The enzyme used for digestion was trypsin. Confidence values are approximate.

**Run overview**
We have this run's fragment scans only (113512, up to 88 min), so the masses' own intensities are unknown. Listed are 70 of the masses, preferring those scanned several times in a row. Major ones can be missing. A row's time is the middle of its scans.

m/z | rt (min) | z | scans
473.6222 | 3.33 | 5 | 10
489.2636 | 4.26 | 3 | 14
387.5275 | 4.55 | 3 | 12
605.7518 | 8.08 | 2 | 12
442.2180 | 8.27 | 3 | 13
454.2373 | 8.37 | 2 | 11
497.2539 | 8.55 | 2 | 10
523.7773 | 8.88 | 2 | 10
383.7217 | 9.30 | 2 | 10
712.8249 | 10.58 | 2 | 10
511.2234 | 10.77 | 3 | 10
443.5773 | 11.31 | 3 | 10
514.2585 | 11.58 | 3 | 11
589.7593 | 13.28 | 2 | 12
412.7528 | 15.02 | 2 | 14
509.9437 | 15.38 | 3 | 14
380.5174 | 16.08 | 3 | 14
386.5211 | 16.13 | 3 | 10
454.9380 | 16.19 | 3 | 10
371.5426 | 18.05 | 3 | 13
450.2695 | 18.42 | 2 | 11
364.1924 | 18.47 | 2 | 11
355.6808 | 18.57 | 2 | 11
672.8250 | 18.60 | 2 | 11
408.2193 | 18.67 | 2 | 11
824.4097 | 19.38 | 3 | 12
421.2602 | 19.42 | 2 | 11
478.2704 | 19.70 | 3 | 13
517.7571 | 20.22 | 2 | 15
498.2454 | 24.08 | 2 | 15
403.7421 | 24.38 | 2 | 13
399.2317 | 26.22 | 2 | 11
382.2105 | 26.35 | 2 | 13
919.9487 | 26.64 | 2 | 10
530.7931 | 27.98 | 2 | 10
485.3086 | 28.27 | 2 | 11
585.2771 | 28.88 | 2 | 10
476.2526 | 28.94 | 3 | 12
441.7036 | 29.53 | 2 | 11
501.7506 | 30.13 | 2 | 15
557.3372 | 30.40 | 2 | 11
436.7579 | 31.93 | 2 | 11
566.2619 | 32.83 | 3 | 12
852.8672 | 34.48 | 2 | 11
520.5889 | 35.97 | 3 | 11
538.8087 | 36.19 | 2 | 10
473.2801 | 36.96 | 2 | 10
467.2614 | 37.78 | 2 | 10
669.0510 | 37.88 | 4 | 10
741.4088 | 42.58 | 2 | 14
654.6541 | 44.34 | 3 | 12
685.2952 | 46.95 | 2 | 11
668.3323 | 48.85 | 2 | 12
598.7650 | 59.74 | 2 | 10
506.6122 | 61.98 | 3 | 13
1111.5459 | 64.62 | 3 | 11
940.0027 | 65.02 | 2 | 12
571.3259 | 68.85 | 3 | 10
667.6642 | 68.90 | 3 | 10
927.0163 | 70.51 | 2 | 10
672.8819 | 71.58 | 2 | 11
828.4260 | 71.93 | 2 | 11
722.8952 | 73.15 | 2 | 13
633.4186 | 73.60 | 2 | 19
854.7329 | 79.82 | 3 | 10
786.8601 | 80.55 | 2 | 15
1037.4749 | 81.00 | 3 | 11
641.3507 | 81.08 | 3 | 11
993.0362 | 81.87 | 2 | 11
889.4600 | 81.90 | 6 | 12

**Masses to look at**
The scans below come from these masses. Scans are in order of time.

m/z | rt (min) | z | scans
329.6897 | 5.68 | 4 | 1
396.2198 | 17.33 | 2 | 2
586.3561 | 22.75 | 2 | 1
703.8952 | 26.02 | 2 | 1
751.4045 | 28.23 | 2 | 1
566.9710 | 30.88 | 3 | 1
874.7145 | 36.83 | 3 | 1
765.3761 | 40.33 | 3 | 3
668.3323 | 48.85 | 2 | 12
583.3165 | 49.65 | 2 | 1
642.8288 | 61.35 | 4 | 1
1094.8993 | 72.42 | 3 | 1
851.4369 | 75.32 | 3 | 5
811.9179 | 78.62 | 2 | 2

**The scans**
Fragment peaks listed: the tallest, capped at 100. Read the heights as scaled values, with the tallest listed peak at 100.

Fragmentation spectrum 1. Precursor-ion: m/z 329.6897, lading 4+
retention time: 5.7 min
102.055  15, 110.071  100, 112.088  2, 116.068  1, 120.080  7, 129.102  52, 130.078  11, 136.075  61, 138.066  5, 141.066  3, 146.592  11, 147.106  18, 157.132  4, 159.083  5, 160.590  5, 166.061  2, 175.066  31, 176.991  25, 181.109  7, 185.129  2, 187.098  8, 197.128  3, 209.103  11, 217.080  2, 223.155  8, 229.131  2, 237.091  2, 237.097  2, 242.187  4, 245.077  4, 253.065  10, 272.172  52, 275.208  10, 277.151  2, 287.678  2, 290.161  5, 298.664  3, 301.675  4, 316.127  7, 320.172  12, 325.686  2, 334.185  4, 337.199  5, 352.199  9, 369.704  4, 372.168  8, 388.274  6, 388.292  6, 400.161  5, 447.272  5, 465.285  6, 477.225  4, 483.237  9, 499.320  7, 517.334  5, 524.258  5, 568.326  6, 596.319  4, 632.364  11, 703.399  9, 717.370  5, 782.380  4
Call: KAHYLADELKK
Conf.: 0.99
Close rivals: none
Annotation: y2 275.208 | y3 388.292 | y4 517.334 | y5 632.364 | y6 703.399 | y6 2+ 352.199 | b3 337.199 | y1-H2O 129.102 | y4-H2O 499.320 | b3-NH3 320.172 | b3-NH3 2+ 160.590 | b4-NH3 483.237 | b5-NH3 596.319 | b5-NH3 2+ 298.664 | b6-NH3 2+ 334.185 | b7-NH3 782.380 | internal-LA-CO 157.132 | internal-AH-CO 181.109 | internal-LA 185.129 | internal-AH 209.103 | internal-DE-CO 217.080 | internal-LK 242.187 | internal-DE 245.077 | internal-AHY 372.168 | E immonium 102.055 | H immonium 110.071 | Y immonium 136.075

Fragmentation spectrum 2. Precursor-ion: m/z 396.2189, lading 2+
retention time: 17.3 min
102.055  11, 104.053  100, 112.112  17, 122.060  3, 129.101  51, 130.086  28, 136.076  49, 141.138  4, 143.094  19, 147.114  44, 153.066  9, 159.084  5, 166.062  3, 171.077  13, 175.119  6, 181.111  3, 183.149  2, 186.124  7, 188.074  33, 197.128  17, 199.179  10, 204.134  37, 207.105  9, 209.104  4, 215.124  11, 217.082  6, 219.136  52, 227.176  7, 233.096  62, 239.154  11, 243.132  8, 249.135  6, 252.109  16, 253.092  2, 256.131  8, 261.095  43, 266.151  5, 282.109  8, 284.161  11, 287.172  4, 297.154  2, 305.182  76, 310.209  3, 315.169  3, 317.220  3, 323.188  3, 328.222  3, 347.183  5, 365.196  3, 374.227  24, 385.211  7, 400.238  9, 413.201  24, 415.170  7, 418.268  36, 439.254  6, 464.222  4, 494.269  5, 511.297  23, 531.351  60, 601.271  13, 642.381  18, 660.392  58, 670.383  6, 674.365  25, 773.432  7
Call: MELLTGK
Conf.: 0.99
Close rivals: none
Annotation: y1 147.114 | y2 204.134 | y3 305.182 | y4 418.268 | y5 531.351 | y6 660.392 | y1-H2O 129.101 | y1-NH3 130.086 | y2-H2O 186.124 | y3-H2O 287.172 | y6-H2O 642.381 | a2 233.096 | internal-LL-CO 199.179 | internal-LL 227.176 | internal-LLT 328.222 | E immonium 102.055 | M immonium 104.053

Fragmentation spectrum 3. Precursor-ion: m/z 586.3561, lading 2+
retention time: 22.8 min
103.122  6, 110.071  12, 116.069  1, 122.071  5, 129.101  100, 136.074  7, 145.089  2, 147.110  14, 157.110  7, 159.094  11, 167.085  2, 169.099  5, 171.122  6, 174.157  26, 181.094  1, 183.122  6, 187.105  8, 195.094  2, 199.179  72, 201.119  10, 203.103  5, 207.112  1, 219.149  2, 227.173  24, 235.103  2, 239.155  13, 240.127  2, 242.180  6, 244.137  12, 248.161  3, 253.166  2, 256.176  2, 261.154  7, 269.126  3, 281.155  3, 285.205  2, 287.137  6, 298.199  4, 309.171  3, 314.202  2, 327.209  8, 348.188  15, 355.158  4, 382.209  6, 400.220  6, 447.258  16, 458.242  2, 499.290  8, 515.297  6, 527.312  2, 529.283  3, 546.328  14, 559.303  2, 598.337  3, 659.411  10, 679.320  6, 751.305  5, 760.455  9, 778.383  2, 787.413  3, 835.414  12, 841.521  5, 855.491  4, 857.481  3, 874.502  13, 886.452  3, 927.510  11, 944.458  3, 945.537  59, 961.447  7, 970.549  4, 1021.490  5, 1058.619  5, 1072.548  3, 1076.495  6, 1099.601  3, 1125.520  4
Call: LIANTLVVSNK
Conf.: 0.99
Close rivals: none
Annotation: y1 147.110 | y2 261.154 | y3 348.188 | y4 447.258 | y5 546.328 | y6 659.411 | y7 760.455 | y8 874.502 | y9 945.537 | y10 1058.619 | b2 227.173 | y1-H2O 129.101 | y8-NH3 857.481 | y9-H2O 927.510 | a2 199.179 | internal-ANT-H2O 269.126 | internal-ANT 287.137 | internal-IANT 400.220

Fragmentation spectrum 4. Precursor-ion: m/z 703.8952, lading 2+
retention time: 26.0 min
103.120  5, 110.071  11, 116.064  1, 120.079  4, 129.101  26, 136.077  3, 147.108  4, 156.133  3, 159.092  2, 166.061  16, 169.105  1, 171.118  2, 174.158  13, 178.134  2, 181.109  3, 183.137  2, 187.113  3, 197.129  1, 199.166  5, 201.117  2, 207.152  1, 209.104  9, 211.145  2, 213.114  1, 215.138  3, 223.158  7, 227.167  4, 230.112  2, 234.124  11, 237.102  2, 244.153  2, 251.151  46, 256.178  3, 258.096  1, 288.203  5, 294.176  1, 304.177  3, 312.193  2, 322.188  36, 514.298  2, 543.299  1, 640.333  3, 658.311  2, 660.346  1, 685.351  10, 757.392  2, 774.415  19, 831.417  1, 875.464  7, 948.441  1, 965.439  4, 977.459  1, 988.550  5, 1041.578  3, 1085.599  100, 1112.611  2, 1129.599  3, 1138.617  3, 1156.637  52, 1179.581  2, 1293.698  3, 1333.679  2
Call: IHAPLTPYPELR
Conf.: 0.99
Close rivals: none
Annotation: y2 288.203 | y4 514.298 | y6 774.415 | y7 875.464 | y8 988.550 | y9 1085.599 | y9 2+ 543.299 | y10 1156.637 | y11 1293.698 | b2 251.151 | b3 322.188 | y6-NH3 757.392 | y10-H2O 1138.617 | b3-H2O 304.177 | a2 223.158 | internal-HA-CO 181.109 | internal-LT-H2O 197.129 | internal-HA 209.104 | internal-PL 211.145 | internal-LT 215.138 | internal-PLT 312.193 | H immonium 110.071 | Y immonium 136.077

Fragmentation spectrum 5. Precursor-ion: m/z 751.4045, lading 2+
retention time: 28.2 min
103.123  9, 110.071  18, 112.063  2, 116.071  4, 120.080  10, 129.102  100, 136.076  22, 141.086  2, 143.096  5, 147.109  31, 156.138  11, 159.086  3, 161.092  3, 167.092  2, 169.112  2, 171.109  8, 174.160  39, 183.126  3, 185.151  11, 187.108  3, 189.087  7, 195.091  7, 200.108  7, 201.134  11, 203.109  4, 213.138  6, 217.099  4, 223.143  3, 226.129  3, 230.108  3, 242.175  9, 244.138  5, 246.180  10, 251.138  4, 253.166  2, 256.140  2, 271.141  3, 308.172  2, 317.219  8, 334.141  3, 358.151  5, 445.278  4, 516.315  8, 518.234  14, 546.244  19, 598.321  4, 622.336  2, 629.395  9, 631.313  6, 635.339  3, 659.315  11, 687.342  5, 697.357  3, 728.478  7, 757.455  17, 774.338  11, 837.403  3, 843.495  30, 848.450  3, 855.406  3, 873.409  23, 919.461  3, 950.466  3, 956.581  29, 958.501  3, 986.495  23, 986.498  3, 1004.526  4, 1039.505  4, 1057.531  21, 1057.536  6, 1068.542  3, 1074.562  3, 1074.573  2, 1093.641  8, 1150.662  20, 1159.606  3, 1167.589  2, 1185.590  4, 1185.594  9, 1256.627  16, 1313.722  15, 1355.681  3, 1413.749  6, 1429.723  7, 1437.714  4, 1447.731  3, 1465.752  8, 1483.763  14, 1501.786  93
Call: STYGHIDVLAQAVK
Conf.: 0.99
Close rivals: none
Annotation: y2 246.180 | y3 317.219 | y4 445.278 | y5 516.315 | y6 629.395 | y8 843.495 | y9 956.581 | y10 1093.641 | y11 1150.662 | y12 1313.722 | b2 189.087 | b6 659.315 | b7 774.338 | b8 873.409 | b9 986.495 | b10 1057.531 | b11 1185.590 | b12 1256.627 | b13 1355.681 | y1-H2O 129.102 | b3-H2O 334.141 | b8-H2O 855.406 | b11-H2O 1167.589 | a2 161.092 | a9 958.501 | internal-AQA 271.141 | internal-GHI 308.172 | internal-YGH 358.151 | H immonium 110.071 | Y immonium 136.076

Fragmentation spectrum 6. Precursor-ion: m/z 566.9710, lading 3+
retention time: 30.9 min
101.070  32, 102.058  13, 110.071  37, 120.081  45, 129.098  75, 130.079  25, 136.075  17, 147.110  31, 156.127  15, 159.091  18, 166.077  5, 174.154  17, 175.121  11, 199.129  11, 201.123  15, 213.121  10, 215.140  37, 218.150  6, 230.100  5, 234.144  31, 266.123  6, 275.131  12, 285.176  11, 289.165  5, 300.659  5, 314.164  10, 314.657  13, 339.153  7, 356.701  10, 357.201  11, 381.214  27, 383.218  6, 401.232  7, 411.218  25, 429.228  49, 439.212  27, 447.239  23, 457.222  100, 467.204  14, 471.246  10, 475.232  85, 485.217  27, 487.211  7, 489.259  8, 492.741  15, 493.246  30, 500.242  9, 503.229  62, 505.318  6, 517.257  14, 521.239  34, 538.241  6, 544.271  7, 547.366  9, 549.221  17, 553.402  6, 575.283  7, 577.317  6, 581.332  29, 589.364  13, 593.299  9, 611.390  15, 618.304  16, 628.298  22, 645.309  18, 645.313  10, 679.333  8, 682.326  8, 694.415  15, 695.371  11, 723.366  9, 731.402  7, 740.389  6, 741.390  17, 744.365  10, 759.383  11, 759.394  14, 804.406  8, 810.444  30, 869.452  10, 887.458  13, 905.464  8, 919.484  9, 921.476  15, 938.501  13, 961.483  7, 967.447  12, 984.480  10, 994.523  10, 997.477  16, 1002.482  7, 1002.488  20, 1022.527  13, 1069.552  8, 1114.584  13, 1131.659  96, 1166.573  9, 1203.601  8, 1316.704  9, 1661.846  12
Call: EIHHQLEDLSLFSK as its M+3 isotope
Conf.: 0.85
Close rivals: none
Annotation: y1 147.110 | y2 234.144 | y3 381.214 | y5 581.332 | y6 694.415 | y8 938.501 | y11 1316.704 | b4 517.257 | b5 645.309 | b8 1002.482 | b6-H2O 740.389 | b12-NH3 2+ 723.366 | a2 215.140 | a4 489.259 | Q immonium 101.070 | H immonium 110.071 | F immonium 120.081 | b6-H2O isotope 741.390

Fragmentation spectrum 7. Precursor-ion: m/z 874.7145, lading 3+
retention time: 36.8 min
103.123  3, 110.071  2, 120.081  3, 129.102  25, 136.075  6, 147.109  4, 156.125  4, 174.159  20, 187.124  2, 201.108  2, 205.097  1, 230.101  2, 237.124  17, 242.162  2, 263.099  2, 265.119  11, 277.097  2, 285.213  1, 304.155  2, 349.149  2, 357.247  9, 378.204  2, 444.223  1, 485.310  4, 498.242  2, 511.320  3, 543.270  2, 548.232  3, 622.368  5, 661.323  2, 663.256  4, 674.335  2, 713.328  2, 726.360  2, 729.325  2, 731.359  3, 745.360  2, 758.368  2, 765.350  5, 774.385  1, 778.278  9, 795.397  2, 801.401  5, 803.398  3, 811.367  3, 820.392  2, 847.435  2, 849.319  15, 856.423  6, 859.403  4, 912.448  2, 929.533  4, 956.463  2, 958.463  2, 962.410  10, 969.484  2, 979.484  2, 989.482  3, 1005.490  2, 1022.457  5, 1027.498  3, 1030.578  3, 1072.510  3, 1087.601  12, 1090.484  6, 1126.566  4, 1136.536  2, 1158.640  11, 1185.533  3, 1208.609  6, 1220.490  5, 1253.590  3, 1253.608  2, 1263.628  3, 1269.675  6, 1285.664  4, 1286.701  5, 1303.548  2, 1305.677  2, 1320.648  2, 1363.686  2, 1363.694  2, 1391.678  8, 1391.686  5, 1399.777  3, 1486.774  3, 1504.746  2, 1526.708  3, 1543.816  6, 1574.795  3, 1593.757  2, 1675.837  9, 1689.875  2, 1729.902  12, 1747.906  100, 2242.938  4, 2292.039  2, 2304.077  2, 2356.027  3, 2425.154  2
Call: TYIFGGHVSQYM(ox)EELADDDEER as its M+2 isotope
Conf.: 0.90
Close rivals: none
Annotation: y4 548.232 | y5 663.256 | y6 778.278 | y7 849.319 | y8 962.410 | y10 1220.490 | y19 2242.938 | y20 2356.027 | b2 265.119 | b3 378.204 | b11 1253.590 | b13 2+ 765.350 | b7-H2O 758.368 | b10-H2O 1072.510 | a2 237.124 | H immonium 110.071 | F immonium 120.081 | Y immonium 136.075

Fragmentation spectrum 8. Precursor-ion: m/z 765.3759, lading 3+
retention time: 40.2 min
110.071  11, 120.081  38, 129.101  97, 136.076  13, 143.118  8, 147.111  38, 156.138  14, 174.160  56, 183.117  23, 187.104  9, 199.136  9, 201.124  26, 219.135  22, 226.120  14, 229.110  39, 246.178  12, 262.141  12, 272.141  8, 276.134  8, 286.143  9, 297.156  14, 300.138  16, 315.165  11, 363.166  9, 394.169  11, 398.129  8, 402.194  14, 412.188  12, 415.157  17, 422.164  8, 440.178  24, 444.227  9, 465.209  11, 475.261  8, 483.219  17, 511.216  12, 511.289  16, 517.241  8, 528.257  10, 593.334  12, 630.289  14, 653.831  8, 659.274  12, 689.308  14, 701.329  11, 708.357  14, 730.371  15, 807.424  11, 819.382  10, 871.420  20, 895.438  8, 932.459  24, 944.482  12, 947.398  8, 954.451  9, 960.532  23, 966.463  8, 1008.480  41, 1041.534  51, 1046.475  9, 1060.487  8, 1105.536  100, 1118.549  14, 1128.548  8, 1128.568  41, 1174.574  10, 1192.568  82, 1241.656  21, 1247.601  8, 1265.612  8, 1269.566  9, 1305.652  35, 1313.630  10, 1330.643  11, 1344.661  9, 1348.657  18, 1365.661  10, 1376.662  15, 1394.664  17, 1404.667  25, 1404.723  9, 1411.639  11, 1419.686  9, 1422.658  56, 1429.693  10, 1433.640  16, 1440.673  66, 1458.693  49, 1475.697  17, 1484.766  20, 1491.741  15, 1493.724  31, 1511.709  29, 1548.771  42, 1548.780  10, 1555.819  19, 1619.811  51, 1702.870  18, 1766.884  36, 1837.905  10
Call: LDGGNAFAGSVISPHYDSM(ox)LVK
Conf.: 0.99
Close rivals: none
Annotation: y1 147.111 | y2 246.178 | y5 593.334 | y6 708.357 | y7 871.420 | y8 1008.480 | y9 1105.536 | y10 1192.568 | y11 1305.652 | y12 1404.723 | y13 1491.741 | y14 1548.771 | y15 1619.811 | y16 1766.884 | y17 1837.905 | b3 286.143 | y1-H2O 129.101 | y7-CH4SO 807.424 | y8-CH4SO 944.482 | y9-CH4SO 1041.534 | y10-CH4SO 1128.568 | y10-H2O 1174.574 | y11-CH4SO 1241.656 | y14-CH4SO 1484.766 | y15-CH4SO 1555.819 | y16-CH4SO 1702.870 | b5-NH3 440.178 | b6-NH3 511.216 | a2 201.124 | internal-FAG 276.134 | internal-AGSV 315.165 | internal-FAGS 363.166 | H immonium 110.071 | F immonium 120.081 | Y immonium 136.076

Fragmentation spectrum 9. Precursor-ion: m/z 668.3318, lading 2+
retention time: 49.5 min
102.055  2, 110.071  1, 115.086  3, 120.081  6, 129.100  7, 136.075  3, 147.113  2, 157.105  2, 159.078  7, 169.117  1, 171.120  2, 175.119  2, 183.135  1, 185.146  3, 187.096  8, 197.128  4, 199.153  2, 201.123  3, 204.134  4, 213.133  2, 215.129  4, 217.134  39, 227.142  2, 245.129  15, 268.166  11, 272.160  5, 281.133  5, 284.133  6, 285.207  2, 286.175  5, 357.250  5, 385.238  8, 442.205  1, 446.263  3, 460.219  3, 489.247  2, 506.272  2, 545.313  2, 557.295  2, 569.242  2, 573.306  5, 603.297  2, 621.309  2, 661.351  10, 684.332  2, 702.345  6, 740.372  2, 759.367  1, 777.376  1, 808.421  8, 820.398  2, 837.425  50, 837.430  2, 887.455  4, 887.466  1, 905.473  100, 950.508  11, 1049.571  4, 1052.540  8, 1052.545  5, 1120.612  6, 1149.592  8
Call: GEPFPFSQLEGK
Conf.: 0.99
Close rivals: none
Annotation: y1 147.113 | y2 204.134 | y4 446.263 | y6 661.351 | y7 808.421 | y8 905.473 | y9 1052.540 | y10 1149.592 | y5-NH3 557.295 | y8-H2O 887.466 | a2 159.078 | internal-PFSQ 460.219 | internal-PFPF 489.247 | internal-PFSQL 573.306 | internal-PFSQLE 702.345 | E immonium 102.055 | F immonium 120.081

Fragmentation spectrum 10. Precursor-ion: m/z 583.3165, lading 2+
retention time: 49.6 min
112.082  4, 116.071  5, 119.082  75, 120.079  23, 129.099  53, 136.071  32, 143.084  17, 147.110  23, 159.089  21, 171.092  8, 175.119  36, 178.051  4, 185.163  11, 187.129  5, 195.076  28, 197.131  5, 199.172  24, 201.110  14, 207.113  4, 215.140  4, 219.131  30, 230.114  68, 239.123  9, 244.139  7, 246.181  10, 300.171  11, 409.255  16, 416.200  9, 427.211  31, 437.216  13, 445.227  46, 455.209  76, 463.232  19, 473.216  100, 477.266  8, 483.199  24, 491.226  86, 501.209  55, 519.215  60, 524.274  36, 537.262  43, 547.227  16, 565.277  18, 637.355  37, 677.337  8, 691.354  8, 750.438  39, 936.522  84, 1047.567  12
Call: TQWLIDYVK
Conf.: 0.99
Close rivals: none
Annotation: y2 246.181 | y4 524.274 | y5 637.355 | y6 750.438 | y7 936.522 | b2 230.114 | b3 416.200 | y8-NH3 1047.567

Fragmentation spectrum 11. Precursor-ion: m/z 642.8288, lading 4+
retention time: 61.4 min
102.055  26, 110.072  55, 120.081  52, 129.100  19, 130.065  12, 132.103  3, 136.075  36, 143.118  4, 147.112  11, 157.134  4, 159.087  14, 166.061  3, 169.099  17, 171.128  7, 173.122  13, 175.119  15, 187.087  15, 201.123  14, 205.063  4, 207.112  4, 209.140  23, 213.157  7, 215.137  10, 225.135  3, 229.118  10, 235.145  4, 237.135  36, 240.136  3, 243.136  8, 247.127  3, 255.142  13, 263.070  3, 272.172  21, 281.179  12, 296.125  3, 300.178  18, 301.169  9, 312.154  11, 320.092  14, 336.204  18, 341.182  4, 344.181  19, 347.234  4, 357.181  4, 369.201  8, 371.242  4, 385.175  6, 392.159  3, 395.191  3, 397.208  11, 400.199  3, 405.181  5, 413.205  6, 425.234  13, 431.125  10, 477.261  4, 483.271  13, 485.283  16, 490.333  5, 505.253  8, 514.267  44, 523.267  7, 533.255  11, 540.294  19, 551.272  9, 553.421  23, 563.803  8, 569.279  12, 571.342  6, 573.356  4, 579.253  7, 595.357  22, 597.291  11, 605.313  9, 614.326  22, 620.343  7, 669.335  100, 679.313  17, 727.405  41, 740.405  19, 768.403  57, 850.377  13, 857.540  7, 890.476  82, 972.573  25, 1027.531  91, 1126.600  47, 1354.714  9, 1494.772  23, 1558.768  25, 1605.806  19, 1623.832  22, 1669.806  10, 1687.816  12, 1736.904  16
Call: HVVFGEVLEGM(ox)DIVHYIENVPR
Conf.: 0.99
Close rivals: none
Annotation: y1 175.119 | y2 272.172 | y3 371.242 | y4 485.283 | y5 614.326 | y6 727.405 | y7 890.476 | y8 1027.531 | y8 2+ 514.267 | y9 1126.600 | y9 2+ 563.803 | y10 2+ 620.343 | y11 1354.714 | y13 1558.768 | y14 1687.816 | b2 237.135 | b3 336.204 | b4 483.271 | b5 540.294 | b6 669.335 | b7 768.403 | y2-NH3 255.142 | y13-CH4SO 1494.772 | y14-H2O 1669.806 | y15-CH4SO 1736.904 | a2 209.140 | a7 740.405 | internal-EV-CO 201.123 | internal-GM(ox) 205.063 | internal-EV 229.118 | internal-LE 243.136 | internal-M(ox)D 263.070 | internal-GM(ox)D 320.092 | internal-VHY 400.199 | E immonium 102.055 | H immonium 110.072 | F immonium 120.081 | Y immonium 136.075

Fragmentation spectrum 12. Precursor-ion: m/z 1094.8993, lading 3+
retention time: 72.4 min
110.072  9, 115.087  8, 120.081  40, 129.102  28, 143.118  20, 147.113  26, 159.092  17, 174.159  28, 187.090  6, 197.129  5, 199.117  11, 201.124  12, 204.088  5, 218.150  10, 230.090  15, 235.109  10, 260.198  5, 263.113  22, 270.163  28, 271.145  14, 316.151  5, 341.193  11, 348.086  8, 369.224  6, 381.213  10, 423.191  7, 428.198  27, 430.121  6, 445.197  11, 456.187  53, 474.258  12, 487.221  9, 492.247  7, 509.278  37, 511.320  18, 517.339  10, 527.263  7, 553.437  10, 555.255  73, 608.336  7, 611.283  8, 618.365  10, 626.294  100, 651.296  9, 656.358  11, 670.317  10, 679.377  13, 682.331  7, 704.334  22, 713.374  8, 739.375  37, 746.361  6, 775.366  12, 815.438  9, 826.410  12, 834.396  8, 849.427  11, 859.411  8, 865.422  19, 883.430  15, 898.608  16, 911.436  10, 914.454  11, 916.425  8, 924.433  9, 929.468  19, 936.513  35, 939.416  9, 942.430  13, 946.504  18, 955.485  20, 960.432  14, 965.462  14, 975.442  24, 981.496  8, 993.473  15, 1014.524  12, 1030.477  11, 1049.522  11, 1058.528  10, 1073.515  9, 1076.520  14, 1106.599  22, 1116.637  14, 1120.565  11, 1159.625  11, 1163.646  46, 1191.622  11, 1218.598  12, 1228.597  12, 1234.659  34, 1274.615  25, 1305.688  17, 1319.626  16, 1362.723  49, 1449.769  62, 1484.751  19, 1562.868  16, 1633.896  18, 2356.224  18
Call: no confident match

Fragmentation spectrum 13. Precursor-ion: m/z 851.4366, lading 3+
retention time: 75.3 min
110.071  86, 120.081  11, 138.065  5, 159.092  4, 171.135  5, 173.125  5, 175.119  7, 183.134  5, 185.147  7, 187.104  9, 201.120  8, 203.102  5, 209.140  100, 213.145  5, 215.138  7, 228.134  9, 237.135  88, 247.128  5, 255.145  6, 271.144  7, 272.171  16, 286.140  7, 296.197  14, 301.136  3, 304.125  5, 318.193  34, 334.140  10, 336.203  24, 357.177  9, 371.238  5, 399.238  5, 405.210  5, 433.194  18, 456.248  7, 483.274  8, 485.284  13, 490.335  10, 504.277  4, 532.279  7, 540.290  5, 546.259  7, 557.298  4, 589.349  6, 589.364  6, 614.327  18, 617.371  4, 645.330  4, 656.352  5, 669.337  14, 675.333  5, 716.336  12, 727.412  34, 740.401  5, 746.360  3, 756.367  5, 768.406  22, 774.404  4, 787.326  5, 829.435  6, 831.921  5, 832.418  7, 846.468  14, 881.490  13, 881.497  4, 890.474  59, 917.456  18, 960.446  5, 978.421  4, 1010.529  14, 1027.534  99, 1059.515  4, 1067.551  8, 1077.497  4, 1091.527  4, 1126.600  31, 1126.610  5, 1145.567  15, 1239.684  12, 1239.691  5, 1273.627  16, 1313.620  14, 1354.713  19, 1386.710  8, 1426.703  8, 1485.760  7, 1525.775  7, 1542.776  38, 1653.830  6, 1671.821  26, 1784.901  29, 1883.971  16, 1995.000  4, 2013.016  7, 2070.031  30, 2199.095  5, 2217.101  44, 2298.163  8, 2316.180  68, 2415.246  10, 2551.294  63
Compared with scan 11, this peptide measures about 16.00 Da lighter. Shared peaks include that scan's y3, y4, y5, y6, y7, y8, y9 and y11. Shifted by that mass: that scan's y13 to 1542.776, y14 to 1671.821.
Call: HVVFGEVLEGMDIVHYIENVPR
Conf.: 0.99
Close rivals: none
Annotation: y1 175.119 | y2 272.171 | y3 371.238 | y4 485.284 | y5 614.327 | y6 727.412 | y7 890.474 | y8 1027.534 | y9 1126.600 | y10 1239.684 | y11 1354.713 | y12 1485.760 | y13 1542.776 | y14 1671.821 | y15 1784.901 | y16 1883.971 | y17 2013.016 | y18 2070.031 | y19 2217.101 | y20 2316.180 | y21 2415.246 | b2 237.135 | b3 336.203 | b4 483.274 | b5 540.290 | b6 669.337 | b7 768.406 | b8 881.490 | b9 1010.529 | b10 1067.551 | b12 1313.620 | b13 1426.703 | b14 1525.775 | b15 2+ 831.921 | b19 2+ 1091.527 | y2-NH3 255.145 | y17-H2O 1995.000 | y19-H2O 2199.095 | y20-H2O 2298.163 | b3-H2O 318.193 | a2 209.140 | internal-GEV 286.140 | internal-FGE 334.140 | internal-IEN 357.177 | internal-IENV 456.248 | H immonium 110.071 | F immonium 120.081 | b15 2+ isotope 832.418

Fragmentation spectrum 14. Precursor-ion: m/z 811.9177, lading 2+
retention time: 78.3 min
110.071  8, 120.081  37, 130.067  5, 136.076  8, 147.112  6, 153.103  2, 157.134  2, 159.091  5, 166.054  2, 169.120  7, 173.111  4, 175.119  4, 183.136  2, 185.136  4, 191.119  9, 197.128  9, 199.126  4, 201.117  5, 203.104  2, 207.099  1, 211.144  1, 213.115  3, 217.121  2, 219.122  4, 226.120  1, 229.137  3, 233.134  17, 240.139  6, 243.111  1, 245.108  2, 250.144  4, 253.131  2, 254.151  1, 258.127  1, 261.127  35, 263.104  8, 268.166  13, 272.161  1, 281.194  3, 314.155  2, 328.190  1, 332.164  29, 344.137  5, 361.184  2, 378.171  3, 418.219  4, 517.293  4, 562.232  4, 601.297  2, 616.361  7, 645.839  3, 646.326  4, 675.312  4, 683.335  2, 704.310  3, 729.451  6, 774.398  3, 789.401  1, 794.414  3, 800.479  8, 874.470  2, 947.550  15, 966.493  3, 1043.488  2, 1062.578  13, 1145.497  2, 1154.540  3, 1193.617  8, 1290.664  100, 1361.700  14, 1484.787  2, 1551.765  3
Call: M(ox)LAPMDFAIVVGWR as its M+1 isotope
Conf.: 0.99
Close rivals: none
Annotation: y1 175.119 | y3 418.219 | y4 517.293 | y5 616.361 | y6 729.451 | y7 800.479 | y8 947.550 | y9 1062.578 | y10 1193.617 | y11 1290.664 | y11 2+ 645.839 | y12 1361.700 | b2 261.127 | b3 332.164 | b2-CH4SO 197.128 | b3-CH4SO 268.166 | b3-H2O 314.155 | a2 233.134 | internal-DF 263.104 | internal-PMDFA 562.232 | F immonium 120.081 | W immonium 159.091

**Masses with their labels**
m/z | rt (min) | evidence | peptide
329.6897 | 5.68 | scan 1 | KAHYLADELKK
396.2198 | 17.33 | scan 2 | MELLTGK
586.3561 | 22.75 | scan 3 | LIANTLVVSNK
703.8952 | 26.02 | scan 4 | IHAPLTPYPELR
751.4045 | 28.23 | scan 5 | STYGHIDVLAQAVK
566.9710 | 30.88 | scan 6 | EIHHQLEDLSLFSK as its M+3 isotope
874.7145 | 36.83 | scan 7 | TYIFGGHVSQYM(ox)EELADDDEER as its M+2 isotope
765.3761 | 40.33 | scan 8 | LDGGNAFAGSVISPHYDSM(ox)LVK
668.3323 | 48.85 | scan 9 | GEPFPFSQLEGK
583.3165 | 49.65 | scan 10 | TQWLIDYVK
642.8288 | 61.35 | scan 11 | HVVFGEVLEGM(ox)DIVHYIENVPR
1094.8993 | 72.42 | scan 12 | no label
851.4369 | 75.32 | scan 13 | HVVFGEVLEGMDIVHYIENVPR
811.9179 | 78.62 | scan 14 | M(ox)LAPMDFAIVVGWR as its M+1 isotope